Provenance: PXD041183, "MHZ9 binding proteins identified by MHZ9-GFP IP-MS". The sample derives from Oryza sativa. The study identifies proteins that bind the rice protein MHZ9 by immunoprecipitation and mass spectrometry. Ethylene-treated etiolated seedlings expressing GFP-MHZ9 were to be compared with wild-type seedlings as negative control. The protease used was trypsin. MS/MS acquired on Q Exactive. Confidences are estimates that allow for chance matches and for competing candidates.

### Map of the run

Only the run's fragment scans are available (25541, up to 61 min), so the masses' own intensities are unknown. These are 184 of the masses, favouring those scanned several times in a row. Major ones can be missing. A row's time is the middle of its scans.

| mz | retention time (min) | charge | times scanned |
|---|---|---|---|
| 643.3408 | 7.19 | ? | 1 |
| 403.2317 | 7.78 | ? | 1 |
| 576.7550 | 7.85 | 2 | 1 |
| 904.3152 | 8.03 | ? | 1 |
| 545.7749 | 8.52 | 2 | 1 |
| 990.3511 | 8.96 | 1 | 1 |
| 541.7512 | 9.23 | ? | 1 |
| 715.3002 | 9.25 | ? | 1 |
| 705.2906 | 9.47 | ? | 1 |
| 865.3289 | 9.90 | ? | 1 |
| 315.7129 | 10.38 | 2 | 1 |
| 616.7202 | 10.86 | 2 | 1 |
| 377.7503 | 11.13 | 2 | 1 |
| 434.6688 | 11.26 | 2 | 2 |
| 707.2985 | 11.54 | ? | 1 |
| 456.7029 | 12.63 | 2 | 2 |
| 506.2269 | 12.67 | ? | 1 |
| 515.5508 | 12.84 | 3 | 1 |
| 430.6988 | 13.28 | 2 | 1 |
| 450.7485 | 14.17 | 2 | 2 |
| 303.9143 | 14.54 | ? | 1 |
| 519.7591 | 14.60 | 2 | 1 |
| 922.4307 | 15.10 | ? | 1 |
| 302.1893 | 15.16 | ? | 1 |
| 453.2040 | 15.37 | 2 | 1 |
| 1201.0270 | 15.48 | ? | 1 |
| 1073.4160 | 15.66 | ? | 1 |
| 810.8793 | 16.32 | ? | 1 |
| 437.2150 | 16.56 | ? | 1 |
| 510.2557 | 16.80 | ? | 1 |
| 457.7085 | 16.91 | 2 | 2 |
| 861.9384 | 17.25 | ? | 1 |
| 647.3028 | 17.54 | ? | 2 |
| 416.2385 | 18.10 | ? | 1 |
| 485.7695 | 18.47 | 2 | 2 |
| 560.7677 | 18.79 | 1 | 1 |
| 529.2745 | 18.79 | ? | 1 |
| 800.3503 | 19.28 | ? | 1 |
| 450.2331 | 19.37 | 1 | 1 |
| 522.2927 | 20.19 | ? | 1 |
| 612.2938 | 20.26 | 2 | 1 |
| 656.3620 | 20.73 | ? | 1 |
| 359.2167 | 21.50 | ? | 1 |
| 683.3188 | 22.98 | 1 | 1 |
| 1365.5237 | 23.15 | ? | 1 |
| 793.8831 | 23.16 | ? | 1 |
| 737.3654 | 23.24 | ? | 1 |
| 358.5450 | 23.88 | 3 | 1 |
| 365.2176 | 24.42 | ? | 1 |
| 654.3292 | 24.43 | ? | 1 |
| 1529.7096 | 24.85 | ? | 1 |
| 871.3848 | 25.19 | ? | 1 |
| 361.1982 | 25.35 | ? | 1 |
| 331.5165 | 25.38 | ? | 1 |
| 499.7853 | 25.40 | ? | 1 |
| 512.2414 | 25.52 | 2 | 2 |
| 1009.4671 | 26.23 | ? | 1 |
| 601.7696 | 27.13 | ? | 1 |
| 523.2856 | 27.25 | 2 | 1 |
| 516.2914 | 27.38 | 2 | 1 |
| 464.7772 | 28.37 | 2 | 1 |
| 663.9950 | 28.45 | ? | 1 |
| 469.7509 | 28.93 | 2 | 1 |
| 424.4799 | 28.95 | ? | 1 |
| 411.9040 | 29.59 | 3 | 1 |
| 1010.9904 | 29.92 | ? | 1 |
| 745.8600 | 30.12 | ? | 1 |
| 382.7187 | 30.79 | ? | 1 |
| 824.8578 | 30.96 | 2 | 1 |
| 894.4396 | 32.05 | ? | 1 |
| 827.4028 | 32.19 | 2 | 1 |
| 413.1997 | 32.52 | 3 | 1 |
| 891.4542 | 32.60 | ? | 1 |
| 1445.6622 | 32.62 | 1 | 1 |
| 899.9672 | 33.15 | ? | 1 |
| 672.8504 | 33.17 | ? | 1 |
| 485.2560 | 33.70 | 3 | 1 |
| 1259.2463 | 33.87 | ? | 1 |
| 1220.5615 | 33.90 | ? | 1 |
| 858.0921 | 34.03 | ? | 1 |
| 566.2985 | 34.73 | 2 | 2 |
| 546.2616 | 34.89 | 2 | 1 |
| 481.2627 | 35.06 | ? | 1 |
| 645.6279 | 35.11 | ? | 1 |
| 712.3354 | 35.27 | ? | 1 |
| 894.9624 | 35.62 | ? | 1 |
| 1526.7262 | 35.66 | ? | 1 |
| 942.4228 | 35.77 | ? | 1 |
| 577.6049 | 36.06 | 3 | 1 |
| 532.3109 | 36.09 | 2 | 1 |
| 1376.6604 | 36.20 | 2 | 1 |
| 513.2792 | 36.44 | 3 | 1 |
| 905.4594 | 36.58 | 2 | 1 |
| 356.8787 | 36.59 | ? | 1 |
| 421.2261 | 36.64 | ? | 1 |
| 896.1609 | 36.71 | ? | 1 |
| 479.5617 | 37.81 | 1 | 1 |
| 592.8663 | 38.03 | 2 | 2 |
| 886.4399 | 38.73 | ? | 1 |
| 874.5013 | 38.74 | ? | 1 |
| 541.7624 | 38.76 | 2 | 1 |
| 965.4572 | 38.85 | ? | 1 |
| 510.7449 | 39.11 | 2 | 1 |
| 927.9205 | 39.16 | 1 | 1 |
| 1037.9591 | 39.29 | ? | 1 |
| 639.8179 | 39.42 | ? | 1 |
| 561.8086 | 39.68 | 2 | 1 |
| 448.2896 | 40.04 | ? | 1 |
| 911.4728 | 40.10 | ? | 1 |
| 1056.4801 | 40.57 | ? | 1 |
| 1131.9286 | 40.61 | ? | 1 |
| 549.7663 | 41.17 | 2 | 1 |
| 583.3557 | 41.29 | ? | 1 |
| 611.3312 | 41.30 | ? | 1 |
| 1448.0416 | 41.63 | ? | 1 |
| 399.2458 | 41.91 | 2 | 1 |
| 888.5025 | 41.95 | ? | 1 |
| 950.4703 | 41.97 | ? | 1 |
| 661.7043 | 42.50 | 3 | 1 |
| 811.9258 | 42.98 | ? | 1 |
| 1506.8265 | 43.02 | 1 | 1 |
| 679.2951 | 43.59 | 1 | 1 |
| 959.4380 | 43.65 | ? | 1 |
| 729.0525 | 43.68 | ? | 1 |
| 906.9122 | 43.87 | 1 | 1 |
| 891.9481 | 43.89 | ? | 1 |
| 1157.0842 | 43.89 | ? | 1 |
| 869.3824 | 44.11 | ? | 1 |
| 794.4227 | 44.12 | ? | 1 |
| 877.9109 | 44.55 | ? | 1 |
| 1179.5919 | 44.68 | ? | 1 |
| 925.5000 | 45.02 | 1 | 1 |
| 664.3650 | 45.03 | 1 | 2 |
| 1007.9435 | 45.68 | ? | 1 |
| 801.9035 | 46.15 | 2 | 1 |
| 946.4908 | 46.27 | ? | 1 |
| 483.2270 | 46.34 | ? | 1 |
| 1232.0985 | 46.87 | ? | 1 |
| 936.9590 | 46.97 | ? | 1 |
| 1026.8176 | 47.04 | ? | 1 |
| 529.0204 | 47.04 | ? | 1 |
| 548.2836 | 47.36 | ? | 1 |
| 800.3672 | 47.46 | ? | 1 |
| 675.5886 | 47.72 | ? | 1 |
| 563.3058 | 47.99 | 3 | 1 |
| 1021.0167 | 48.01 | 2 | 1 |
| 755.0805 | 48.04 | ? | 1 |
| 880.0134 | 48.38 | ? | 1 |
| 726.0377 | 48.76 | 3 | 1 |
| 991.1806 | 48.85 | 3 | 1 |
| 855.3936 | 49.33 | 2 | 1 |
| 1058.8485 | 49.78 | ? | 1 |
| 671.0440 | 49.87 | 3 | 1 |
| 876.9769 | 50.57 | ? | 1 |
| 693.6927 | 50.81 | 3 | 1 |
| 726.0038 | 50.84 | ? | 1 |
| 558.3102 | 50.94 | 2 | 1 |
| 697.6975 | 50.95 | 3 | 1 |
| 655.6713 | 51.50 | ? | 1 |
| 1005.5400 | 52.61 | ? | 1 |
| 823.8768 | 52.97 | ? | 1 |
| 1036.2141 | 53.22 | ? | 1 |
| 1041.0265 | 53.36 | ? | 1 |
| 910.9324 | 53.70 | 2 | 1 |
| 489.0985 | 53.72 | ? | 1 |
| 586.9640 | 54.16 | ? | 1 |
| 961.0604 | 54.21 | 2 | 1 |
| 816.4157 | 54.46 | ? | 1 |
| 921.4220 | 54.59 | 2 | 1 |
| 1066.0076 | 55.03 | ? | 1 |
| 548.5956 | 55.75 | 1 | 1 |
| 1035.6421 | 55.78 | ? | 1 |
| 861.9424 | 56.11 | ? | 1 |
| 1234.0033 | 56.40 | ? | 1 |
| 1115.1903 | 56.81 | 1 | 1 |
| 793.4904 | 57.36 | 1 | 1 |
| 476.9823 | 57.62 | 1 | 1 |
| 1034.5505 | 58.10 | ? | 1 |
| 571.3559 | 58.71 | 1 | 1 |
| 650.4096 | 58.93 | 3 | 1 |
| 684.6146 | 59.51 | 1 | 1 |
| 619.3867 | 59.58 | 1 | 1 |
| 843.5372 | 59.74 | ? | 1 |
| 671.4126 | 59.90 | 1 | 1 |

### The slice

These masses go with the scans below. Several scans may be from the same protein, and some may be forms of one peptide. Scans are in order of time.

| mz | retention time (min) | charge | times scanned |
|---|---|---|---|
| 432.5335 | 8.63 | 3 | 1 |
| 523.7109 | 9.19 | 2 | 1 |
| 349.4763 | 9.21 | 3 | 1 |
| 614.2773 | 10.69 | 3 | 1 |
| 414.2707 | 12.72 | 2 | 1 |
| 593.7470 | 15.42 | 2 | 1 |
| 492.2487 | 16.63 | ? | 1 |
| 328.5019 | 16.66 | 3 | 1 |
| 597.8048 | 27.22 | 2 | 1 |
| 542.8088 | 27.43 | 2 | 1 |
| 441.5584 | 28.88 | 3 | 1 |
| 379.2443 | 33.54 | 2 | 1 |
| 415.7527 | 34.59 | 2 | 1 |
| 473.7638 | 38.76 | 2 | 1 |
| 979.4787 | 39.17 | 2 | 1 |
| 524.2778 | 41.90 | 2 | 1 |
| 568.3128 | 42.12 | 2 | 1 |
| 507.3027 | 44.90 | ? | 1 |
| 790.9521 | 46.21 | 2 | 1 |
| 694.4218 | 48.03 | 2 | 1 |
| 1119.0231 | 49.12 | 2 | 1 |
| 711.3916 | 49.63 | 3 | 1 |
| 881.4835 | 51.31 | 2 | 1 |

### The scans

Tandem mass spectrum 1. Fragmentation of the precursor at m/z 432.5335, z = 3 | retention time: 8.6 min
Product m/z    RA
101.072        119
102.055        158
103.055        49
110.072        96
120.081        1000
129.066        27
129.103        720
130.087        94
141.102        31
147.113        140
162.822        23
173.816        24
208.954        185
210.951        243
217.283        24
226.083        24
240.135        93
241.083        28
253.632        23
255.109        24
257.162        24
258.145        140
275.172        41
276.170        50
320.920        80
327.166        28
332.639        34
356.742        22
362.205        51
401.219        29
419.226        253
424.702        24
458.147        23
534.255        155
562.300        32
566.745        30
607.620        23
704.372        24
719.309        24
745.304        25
Fragment assignments:
* 120.081 = imm. F
* 129.103 = y1-H2O+
* 419.226 = y4+
* 102.055 = imm. E
* 534.255 = b4+
* 147.113 = y1+
* 258.145 = y2-NH3+
* 101.072 = imm. Q
* 130.087 = y1-NH3+
* 362.205 = y3+
* 276.170 = b2+
* 275.172 = y2+
* 401.219 = y4-H2O+
* 257.162 = y2-H2O+
Peptide matches:
1. FKEENNDGSQK - confident, 99%

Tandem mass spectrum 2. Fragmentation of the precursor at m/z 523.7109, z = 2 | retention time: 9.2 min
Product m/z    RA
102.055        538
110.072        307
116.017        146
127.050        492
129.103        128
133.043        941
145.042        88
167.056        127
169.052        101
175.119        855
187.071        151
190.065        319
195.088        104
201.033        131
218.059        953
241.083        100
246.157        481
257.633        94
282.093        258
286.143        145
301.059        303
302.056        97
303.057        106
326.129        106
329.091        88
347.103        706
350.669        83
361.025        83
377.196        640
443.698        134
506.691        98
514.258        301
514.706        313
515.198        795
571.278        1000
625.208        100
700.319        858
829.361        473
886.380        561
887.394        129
Fragment assignments:
* 571.278 = y5+
* 218.059 = b2+
* 133.043 = a1+
* 700.319 = y6+
* 175.119 = y1+
* 515.198 = parent-NH3++
* 347.103 = b3+
* 377.196 = y3+
* 886.380 = y8+
* 102.055 = imm. E
* 246.157 = y2+
* 829.361 = y7+
* 190.065 = a2+
* 514.706 = parent-H2O++
* 110.072 = imm. H
* 514.258 = y4+
* 187.071 = internal GE
* 286.143 = y5++
* 443.698 = y8++
* 326.129 = internal GHM
* 195.088 = internal GH
* 257.633 = y4++
* 329.091 = b3-H2O+
* 350.669 = y6++
Peptide matches:
1. C[+57.0215]GEEGHMAR - confident, 99%

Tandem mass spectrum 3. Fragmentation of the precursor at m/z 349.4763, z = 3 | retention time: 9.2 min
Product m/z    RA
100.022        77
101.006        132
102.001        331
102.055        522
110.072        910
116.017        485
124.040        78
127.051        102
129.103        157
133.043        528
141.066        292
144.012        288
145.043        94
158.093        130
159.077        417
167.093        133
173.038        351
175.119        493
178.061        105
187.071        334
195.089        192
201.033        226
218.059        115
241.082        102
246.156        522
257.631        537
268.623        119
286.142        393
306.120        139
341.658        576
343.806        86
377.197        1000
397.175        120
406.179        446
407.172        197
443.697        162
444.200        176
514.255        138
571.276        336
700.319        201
The same neutral mass as scan 2, at another charge and at about the same time. Recurring here: that scan's y2+, y3+, y4+, y4++, y5+, y5++, y6+ and y8++.
Fragment assignments:
* 377.197 = y3+
* 110.072 = imm. H
* 341.658 = y6-H2O++
* 257.631 = y4++
* 133.043 = a1+
* 102.055 = imm. E
* 246.156 = y2+
* 175.119 = y1+
* 406.179 = y7-H2O++
* 159.077 = internal GE-CO
* 286.142 = y5++
* 571.276 = y5+
* 187.071 = internal GE
* 700.319 = y6+
* 195.089 = internal GH
* 444.200 = y8++ 13C
* 443.697 = y8++
* 514.255 = y4+
* 167.093 = internal GH-CO
* 158.093 = y1-NH3+
* 218.059 = b2+
Peptide matches:
1. C[+57.0215]GEEGHMAR - confident, 99%

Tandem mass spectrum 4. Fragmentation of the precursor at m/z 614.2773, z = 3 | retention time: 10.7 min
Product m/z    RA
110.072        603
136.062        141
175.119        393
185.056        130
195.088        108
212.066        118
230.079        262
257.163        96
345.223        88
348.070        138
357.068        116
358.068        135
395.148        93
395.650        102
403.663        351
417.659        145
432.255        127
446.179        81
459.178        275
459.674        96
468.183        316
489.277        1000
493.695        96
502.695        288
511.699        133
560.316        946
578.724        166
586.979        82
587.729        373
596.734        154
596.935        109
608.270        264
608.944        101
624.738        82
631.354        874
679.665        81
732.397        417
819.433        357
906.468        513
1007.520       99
Fragment assignments:
* 489.277 = y5+
* 560.316 = y6+
* 631.354 = y7+
* 110.072 = imm. H
* 906.468 = y10+
* 732.397 = y8+
* 175.119 = y1+
* 819.433 = y9+
* 468.183 = b9++
* 502.695 = b10-H2O++
* 459.178 = b9-H2O++
* 608.270 = parent-H2O+++
* 230.079 = b2+
* 596.734 = b12-H2O++
* 417.659 = b8++
* 511.699 = b10++
* 432.255 = y4+
* 212.066 = b2-H2O+
* 195.088 = internal GH
* 1007.520 = y11+
* 257.163 = y2-NH3+
* 459.674 = b9-NH3++
* 345.223 = y3+
Peptide matches:
1. DNDGHGTHTSSTAAGSAVR - confident, 99%

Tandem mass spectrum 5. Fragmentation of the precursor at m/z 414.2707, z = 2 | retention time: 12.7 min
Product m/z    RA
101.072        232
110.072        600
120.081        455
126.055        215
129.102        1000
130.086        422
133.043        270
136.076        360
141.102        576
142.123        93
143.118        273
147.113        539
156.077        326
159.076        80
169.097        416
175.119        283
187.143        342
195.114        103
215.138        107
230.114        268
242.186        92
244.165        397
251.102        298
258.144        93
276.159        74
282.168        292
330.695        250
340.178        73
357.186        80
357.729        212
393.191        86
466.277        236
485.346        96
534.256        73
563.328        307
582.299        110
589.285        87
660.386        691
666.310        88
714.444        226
Fragment assignments:
* 129.102 = y1-H2O+
* 147.113 = y1+
* 130.086 = y1-NH3+
* 244.165 = y2+
* 187.143 = a2+
* 101.072 = imm. Q
* 714.444 = y6+
* 357.729 = y6++
* 215.138 = b2+
* 485.346 = y4+
Peptide matches:
1. ITQLKPK - probable, 95%

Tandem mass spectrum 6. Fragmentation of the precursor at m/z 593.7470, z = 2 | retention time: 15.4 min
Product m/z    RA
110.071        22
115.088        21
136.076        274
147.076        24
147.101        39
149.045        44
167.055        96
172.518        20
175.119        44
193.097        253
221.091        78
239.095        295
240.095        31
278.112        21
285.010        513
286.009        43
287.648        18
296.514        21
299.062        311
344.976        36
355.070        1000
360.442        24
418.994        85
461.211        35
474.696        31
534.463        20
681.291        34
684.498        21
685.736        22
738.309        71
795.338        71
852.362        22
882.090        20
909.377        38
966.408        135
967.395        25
Fragment assignments:
* 136.076 = imm. Y
* 193.097 = a2+
* 966.408 = y12+
* 221.091 = b2+
* 795.338 = y9+
* 738.309 = y8+
* 175.119 = y1+
* 909.377 = y11+
* 461.211 = y5+
* 681.291 = y7+
* 474.696 = y12-H2O++
* 852.362 = y10+
* 278.112 = b3+
Peptide matches:
1. GYGGGGGGYGGGDR - confident, 99%

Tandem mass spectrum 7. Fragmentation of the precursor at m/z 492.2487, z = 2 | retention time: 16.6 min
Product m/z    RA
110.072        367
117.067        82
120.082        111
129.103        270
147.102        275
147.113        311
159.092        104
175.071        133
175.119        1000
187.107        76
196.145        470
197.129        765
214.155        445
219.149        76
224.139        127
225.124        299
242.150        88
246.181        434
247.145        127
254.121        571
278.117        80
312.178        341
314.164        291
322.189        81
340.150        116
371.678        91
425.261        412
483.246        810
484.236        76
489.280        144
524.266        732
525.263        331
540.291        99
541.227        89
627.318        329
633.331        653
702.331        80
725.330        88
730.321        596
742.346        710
Fragment assignments:
* 175.119 = y1+
* 483.246 = parent-H2O++
* 742.346 = y6+
* 214.155 = a2+
* 425.261 = y3+
* 110.072 = imm. H
* 312.178 = y2+
* 627.318 = y5+
* 225.124 = b2-NH3+
* 314.164 = y5++
* 224.139 = b2-H2O+
* 340.150 = b3-NH3+
* 540.291 = y4+
* 371.678 = y6++
* 541.227 = b5-H2O+
* 242.150 = b2+
* 725.330 = y6-NH3+
Peptide matches:
1. QLDSDIHR - confident, 99%

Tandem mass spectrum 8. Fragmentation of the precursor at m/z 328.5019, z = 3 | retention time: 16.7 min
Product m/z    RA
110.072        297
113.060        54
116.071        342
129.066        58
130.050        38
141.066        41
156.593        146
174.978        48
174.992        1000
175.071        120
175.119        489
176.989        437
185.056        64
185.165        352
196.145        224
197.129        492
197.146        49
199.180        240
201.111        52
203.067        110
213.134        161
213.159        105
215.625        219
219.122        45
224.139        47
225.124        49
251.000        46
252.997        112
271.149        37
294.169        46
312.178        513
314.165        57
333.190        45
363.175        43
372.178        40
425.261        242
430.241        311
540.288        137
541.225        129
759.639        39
Same neutral mass as scan 7, at another charge and at about the same time. The peaks in common include scan 7's y1+, y2+, y3+, y4+ and y5++.
Fragment assignments:
* 312.178 = y2+
* 175.119 = y1+
* 110.072 = imm. H
* 425.261 = y3+
* 213.134 = y3++
* 156.593 = y2++
* 540.288 = y4+
* 541.225 = b5-H2O+
* 314.165 = y5++
* 225.124 = b2-NH3+
* 224.139 = b2-H2O+
* 294.169 = y2-H2O+
Peptide matches:
1. QLDSDIHR - confident, 99%

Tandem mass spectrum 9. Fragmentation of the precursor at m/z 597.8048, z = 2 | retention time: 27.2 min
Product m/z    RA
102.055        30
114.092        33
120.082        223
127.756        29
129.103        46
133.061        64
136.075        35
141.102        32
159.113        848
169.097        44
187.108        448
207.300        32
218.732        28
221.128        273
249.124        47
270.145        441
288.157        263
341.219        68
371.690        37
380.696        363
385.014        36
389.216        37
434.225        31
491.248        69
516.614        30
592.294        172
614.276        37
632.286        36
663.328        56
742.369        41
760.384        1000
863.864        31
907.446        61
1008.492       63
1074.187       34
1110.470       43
Fragment assignments:
* 760.384 = y8+
* 159.113 = a2+
* 187.108 = b2+
* 270.145 = b3-H2O+
* 380.696 = y8++
* 221.128 = internal TF-CO
* 288.157 = b3+
* 120.082 = imm. F
* 592.294 = y6+
* 491.248 = y5+
* 1008.492 = y10+
* 907.446 = y9+
* 663.328 = y7+
* 249.124 = internal TF
* 129.103 = y1-H2O+
* 169.097 = b2-H2O+
* 742.369 = y8-H2O+
* 371.690 = y8-H2O++
* 434.225 = y4+
* 102.055 = imm. E
Peptide matches:
1. SVTFPATGGTEK - confident, 99%

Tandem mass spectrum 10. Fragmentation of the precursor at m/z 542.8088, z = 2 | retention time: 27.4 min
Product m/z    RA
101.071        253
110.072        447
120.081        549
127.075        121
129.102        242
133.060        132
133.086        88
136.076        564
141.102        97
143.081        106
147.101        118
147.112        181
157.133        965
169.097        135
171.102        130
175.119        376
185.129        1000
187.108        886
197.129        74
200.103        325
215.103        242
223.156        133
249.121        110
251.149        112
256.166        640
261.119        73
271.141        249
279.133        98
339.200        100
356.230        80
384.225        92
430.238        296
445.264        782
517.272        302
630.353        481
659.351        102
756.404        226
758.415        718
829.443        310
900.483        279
Fragment assignments:
* 185.129 = b2+
* 157.133 = a2+
* 758.415 = y8+
* 256.166 = b3+
* 630.353 = y6+
* 175.119 = y1+
* 200.103 = internal AAG
* 829.443 = y9+
* 517.272 = y5+
* 430.238 = y4+
* 900.483 = y10+
* 271.141 = internal AAGA
* 169.097 = internal PA
* 143.081 = internal AA
* 141.102 = internal PA-CO
* 384.225 = b5+
* 356.230 = a5+
Peptide matches:
1. ALAAGALSPASR - confident, 99%

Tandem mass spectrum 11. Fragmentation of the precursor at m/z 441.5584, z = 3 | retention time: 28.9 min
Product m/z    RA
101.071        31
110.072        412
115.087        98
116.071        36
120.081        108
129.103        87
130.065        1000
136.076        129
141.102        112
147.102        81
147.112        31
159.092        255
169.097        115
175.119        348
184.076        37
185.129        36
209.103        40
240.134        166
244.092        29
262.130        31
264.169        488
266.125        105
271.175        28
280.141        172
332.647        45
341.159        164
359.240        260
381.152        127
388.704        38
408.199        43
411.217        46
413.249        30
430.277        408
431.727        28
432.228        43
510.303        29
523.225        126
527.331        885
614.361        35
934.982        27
Fragment assignments:
* 527.331 = y5+
* 264.169 = y5++
* 110.072 = imm. H
* 430.277 = y4+
* 175.119 = y1+
* 359.240 = y3+
* 159.092 = imm. W
* 280.141 = b3+
* 240.134 = internal PAA
* 381.152 = internal HQD
* 523.225 = b5+
* 169.097 = internal PA
* 141.102 = internal PA-CO
* 266.125 = internal HQ
* 115.087 = a2+
* 408.199 = b4+
* 209.103 = internal AH
* 185.129 = internal AI
* 614.361 = y6+
* 262.130 = b3-H2O+
* 101.071 = imm. Q
* 413.249 = y4-NH3+
* 244.092 = internal QD
* 510.303 = y5-NH3+
* 271.175 = y2-NH3+
Peptide matches:
1. AAHQDWSPAAIR - confident, 99%

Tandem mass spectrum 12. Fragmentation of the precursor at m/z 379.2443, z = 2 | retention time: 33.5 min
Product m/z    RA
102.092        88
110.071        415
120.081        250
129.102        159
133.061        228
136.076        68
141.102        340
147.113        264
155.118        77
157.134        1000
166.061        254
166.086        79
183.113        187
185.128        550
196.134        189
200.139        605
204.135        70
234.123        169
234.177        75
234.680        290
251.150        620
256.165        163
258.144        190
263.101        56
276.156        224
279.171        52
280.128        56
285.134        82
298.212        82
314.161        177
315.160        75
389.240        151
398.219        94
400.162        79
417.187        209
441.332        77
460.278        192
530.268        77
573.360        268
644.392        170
Fragment assignments:
* 157.134 = a2+
* 185.128 = b2+
* 573.360 = y5+
* 147.113 = y1+
* 276.156 = y2+
* 460.278 = y4+
* 258.144 = y2-H2O+
* 644.392 = y6+
* 256.165 = internal ALA
* 129.102 = y1-H2O+
* 389.240 = y3+
* 298.212 = b3+
Peptide matches:
1. LALALEK - probable, 85%
2. ALIAIEK - unlikely, 15%
More than one peptide fits the precursor and some of the fragments.

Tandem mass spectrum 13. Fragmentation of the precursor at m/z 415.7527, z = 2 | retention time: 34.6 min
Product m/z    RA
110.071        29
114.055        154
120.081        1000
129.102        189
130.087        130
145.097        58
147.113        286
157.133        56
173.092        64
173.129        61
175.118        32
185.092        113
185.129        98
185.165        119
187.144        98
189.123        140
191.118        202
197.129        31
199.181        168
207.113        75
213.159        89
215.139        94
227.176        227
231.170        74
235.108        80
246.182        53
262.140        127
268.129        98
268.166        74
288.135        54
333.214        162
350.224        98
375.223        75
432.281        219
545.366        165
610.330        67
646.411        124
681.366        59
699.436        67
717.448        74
Fragment assignments:
* 147.113 = y1+
* 432.281 = y4+
* 129.102 = y1-H2O+
* 545.366 = y5+
* 333.214 = y3+
* 114.055 = b1+
* 130.087 = y1-NH3+
* 646.411 = y6+
* 185.092 = b2+
* 268.129 = b3-H2O+
* 350.224 = y7-H2O++
* 717.448 = y7+
* 699.436 = y7-H2O+
* 246.182 = y2+
Peptide matches:
1. [+42.0106]-AATIVSVK - confident, 99%

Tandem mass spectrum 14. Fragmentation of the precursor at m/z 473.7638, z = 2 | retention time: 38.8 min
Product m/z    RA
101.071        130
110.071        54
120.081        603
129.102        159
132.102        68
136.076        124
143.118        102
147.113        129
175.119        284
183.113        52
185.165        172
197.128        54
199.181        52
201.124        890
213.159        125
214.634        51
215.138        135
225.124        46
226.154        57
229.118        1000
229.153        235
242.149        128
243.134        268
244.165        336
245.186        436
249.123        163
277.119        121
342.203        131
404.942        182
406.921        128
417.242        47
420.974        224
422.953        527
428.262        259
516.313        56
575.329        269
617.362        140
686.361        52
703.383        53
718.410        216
Fragment assignments:
* 229.118 = b2+
* 201.124 = a2+
* 175.119 = y1+
* 718.410 = y6+
* 617.362 = y5+
* 342.203 = internal VLE
* 516.313 = y4+
* 417.242 = y3+
Peptide matches:
1. DLTTVLER - confident, 98%

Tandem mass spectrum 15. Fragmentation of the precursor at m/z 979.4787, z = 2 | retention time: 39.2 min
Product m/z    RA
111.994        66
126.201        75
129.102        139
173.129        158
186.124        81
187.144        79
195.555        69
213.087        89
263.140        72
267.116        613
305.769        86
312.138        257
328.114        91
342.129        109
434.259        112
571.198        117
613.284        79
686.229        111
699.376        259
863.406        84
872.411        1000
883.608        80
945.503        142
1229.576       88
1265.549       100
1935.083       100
Fragment assignments:
* 872.411 = y16++
* 699.376 = y6+
* 945.503 = y8+
* 129.102 = y1-H2O+
* 571.198 = internal PDDGGE
* 434.259 = y4+
* 328.114 = internal PDD
* 863.406 = y16-H2O++
* 187.144 = a2+
Peptide matches:
1. ITPDDGGEDLFVHQSSLK - possible, 60%

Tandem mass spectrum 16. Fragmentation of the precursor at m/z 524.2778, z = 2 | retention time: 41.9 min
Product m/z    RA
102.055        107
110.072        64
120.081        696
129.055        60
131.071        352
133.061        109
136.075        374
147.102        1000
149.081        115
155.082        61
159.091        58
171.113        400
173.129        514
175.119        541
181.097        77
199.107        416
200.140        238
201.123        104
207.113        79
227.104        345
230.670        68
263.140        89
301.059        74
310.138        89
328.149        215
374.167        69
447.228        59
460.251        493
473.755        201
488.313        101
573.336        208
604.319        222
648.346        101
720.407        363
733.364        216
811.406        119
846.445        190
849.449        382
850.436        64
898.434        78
Fragment assignments:
* 120.081 = imm. F
* 175.119 = y1+
* 460.251 = y4+
* 199.107 = b2+
* 171.113 = a2+
* 849.449 = y7+
* 720.407 = y6+
* 227.104 = internal PE
* 328.149 = b3+
* 573.336 = y5+
* 473.755 = y8++
* 102.055 = imm. E
* 310.138 = b3-H2O+
* 181.097 = b2-H2O+
Peptide matches:
1. TPEFLGLDR - confident, 99%

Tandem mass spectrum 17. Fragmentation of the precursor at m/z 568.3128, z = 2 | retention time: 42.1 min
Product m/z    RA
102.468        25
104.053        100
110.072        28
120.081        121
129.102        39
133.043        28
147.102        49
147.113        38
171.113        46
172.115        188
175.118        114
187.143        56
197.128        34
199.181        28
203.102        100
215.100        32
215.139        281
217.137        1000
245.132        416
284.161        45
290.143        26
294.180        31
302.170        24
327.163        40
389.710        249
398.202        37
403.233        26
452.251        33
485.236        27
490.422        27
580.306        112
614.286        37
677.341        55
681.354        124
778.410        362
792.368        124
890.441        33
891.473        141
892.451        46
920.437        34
Fragment assignments:
* 217.137 = a2+
* 245.132 = b2+
* 778.410 = y8+
* 389.710 = y8++
* 681.354 = y7+
* 120.081 = imm. F
* 580.306 = y6+
* 104.053 = imm. M
* 129.102 = y1-H2O+
* 147.113 = y1+
* 398.202 = internal PTGAA
* 452.251 = y4+
* 294.180 = y2+
* 485.236 = internal PTGAAS
Peptide matches:
1. MILPTGAASFK - confident, 99%

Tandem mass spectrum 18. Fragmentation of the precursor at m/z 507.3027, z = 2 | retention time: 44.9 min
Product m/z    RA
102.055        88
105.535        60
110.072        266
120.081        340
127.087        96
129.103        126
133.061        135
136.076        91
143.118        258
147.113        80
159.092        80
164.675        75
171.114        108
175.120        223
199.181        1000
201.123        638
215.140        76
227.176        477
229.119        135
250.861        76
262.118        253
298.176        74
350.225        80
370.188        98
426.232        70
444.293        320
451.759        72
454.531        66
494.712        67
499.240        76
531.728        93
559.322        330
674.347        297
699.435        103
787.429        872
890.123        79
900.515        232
Fragment assignments:
* 199.181 = a2+
* 787.429 = y7+
* 201.123 = internal LD-CO
* 227.176 = b2+
* 559.322 = y5+
* 444.293 = y4+
* 674.347 = y6+
* 143.118 = internal GL-CO
* 900.515 = y8+
* 175.120 = y1+
* 229.119 = internal LD
* 171.114 = internal GL
Peptide matches:
1. ILLDDVGLR - confident, 98%

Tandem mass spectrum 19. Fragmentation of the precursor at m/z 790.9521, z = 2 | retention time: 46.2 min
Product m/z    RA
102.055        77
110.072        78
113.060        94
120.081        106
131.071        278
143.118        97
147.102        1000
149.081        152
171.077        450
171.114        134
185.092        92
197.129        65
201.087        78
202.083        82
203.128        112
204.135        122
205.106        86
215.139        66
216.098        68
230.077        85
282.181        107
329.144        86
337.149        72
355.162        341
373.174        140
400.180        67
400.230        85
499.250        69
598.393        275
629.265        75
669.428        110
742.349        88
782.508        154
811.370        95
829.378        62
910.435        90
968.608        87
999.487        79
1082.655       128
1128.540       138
Fragment assignments:
* 598.393 = y6+
* 782.508 = y8+
* 171.114 = b2+
* 1082.655 = y11+
* 204.135 = y2+
* 669.428 = y7+
* 282.181 = internal IAP
* 143.118 = a2+
* 968.608 = y10+
* 329.144 = internal VDN
* 499.250 = b5+
* 400.180 = b4+
Peptide matches:
1. AVDNVNSVIAPALIGK - confident, 99%

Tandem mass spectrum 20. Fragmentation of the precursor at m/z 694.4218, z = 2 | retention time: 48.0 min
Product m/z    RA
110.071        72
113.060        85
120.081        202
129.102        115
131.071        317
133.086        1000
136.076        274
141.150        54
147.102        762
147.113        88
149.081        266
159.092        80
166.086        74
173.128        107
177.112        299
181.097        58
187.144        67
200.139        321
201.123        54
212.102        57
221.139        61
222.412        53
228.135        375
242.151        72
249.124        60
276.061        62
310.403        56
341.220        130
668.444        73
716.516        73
Fragment assignments: nothing assigned
Peptide matches: not identified

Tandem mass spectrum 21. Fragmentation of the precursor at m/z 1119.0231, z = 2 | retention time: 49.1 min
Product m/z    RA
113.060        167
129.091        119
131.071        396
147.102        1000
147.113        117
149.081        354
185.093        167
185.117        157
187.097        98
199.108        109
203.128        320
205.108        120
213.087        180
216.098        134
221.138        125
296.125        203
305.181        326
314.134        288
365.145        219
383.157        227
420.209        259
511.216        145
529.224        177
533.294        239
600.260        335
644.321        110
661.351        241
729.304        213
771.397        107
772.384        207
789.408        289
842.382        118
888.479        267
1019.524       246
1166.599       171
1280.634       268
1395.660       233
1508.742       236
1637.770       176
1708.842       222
Fragment assignments:
* 600.260 = b6+
* 305.181 = y3+
* 789.408 = y7+
* 314.134 = b3+
* 1280.634 = y11+
* 888.479 = y8+
* 420.209 = y4+
* 1019.524 = y9+
* 661.351 = y6+
* 533.294 = y5+
* 1508.742 = y13+
* 1395.660 = y12+
* 383.157 = b4-H2O+
* 729.304 = b7+
* 772.384 = y7-NH3+
* 296.125 = b3-H2O+
* 213.087 = b2+
* 529.224 = b5+
* 1637.770 = y14+
* 1166.599 = y10+
* 185.093 = a2+
* 511.216 = b5-H2O+
* 216.098 = internal SQ
* 842.382 = b8+
* 147.113 = y1+
* 644.321 = y6-NH3+
* 199.108 = internal PT
* 771.397 = y7-H2O+
Peptide matches:
1. DPTSQAELDNFMVQQLDGTK - confident, 99%

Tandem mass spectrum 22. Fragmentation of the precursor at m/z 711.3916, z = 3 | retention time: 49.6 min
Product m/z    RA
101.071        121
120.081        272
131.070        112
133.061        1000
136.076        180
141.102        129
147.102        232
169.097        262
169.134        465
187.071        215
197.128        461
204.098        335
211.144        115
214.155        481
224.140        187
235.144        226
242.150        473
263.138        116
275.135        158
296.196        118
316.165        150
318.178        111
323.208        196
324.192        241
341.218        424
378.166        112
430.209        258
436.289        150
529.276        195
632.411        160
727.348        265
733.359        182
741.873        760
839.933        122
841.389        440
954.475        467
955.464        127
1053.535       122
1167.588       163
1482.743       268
Fragment assignments:
* 741.873 = y15++
* 214.155 = a2+
* 242.150 = b2+
* 954.475 = y10+
* 169.134 = internal PV-CO
* 197.128 = internal PV
* 841.389 = y9+
* 341.218 = b3+
* 120.081 = imm. F
* 1482.743 = y15+
* 727.348 = y8+
* 169.097 = internal PA
* 430.209 = internal PAFN
* 324.192 = b3-NH3+
* 323.208 = b3-H2O+
* 529.276 = internal PAFNV
* 224.140 = b2-H2O+
* 733.359 = y15-NH3++
* 1167.588 = y12+
* 632.411 = b6-H2O+
* 436.289 = b4-H2O+
* 316.165 = internal PAF
* 141.102 = internal PA-CO
* 839.933 = y17++
* 1053.535 = y11+
* 101.071 = a1+
* 211.144 = internal LP
* 318.178 = y3+
Peptide matches:
1. QLVLPVPAFNVINGGSHAGNK - confident, 99%

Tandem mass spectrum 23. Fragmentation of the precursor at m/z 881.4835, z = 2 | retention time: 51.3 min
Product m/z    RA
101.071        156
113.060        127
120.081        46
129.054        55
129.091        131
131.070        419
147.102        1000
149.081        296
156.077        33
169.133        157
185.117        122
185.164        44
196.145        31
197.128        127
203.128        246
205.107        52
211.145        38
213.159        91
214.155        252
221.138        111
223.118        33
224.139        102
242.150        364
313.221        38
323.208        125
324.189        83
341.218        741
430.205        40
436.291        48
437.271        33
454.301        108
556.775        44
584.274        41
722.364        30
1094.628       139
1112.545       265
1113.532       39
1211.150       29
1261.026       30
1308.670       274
Compared with scan 22, this peptide measures about 370.20 Da lighter. Shared peaks include that scan's b2+ and b3+. Shifted by that mass, divided by the ion's charge: that scan's y10+ to 584.274 (y6+ here), y15+ to 1112.545 (y11+ here), y15++ to 556.775 (y11++ here).
Fragment assignments:
* 341.218 = b3+
* 242.150 = b2+
* 1308.670 = y13+
* 1112.545 = y11+
* 214.155 = a2+
* 169.133 = internal PV-CO
* 101.071 = a1+
* 197.128 = internal PV
* 323.208 = b3-H2O+
* 454.301 = b4+
* 224.139 = b2-H2O+
* 213.159 = internal LV
* 324.189 = b3-NH3+
* 436.291 = b4-H2O+
* 120.081 = imm. F
* 556.775 = y11++
* 185.164 = internal LV-CO
* 584.274 = y6+
* 430.205 = internal PAFN
* 313.221 = a3+
* 211.145 = internal LP
* 156.077 = y1+
* 437.271 = b4-NH3+
Peptide matches:
1. QLVLPVPAFNVINGGSH - probable, 85%

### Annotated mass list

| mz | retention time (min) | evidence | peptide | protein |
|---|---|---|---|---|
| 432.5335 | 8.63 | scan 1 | FKEENNDGSQK | ENO1 |
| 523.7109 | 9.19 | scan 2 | C[+57.0215]GEEGHMAR | Cold shock protein-1 (A0A0P0XBD5) |
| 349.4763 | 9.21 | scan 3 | C[+57.0215]GEEGHMAR | Cold shock protein-1 (A0A0P0XBD5) |
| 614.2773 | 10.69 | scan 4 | DNDGHGTHTSSTAAGSAVR | Os03g0761500 protein (A3AMX9) |
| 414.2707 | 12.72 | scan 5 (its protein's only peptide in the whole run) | ITQLKPK | OsPBB1 (rests on one peptide) |
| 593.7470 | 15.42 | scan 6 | GYGGGGGGYGGGDR | Cold shock protein-1 (A0A0P0XBD5) |
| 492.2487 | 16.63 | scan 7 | QLDSDIHR | RPL5A (or a close relative) |
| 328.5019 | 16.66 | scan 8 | QLDSDIHR | RPL5A (or a close relative) |
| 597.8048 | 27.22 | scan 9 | SVTFPATGGTEK | Os03g0761500 protein (A3AMX9) |
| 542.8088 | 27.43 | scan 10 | ALAAGALSPASR | Os03g0226700 protein (A0A0N7KGV4) |
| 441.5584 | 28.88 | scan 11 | AAHQDWSPAAIR | Os03g0761500 protein (A3AMX9) |
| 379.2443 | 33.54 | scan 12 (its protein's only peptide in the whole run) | LALALEK | Os06g0300700 protein (Q5ZA33) (rests on one peptide) |
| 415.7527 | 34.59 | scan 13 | [+42.0106]-AATIVSVK | ENO1 |
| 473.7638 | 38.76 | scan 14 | DLTTVLER | Os02g0245000 protein (A3A505) |
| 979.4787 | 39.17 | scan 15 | ITPDDGGEDLFVHQSSLK (uncertain) | Cold shock protein-1 (A0A0P0XBD5), if the peptide is right |
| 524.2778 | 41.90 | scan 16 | TPEFLGLDR | Os03g0761500 protein (A3AMX9) |
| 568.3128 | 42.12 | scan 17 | MILPTGAASFK | ENO1 |
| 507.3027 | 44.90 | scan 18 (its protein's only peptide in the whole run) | ILLDDVGLR | OSJNBa0070C17.18 protein (Q7XLD1) (rests on one peptide) |
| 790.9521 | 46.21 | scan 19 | AVDNVNSVIAPALIGK | ENO1 |
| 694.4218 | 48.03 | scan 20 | no label | - |
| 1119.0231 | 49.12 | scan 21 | DPTSQAELDNFMVQQLDGTK | ENO1 |
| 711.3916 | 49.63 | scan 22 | QLVLPVPAFNVINGGSHAGNK | ENO1 |
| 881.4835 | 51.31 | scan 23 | QLVLPVPAFNVINGGSH | ENO1 |

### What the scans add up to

- Scans 1, 13, 17, 19, 21, 22 and 23: 7 peptides of Enolase (ENO1, Q42971). These scans cover residues 2-9, 67-102, 148-168, 175-185 and 269-279 of its 446 residues.
- Scans 2, 3 and 6: 2 peptides of Cold shock protein-1 (P0582D05.112, A0A0P0XBD5). These scans cover residues 105-118 and 140-148 of its 197 residues. Scan 15 may belong here too.
- Scans 4, 9, 11 and 16: 4 peptides of Os03g0761500 protein (Os03g0761500, A3AMX9). These scans cover residues 115-123, 212-230, 561-572 and 669-680 of its 764 residues.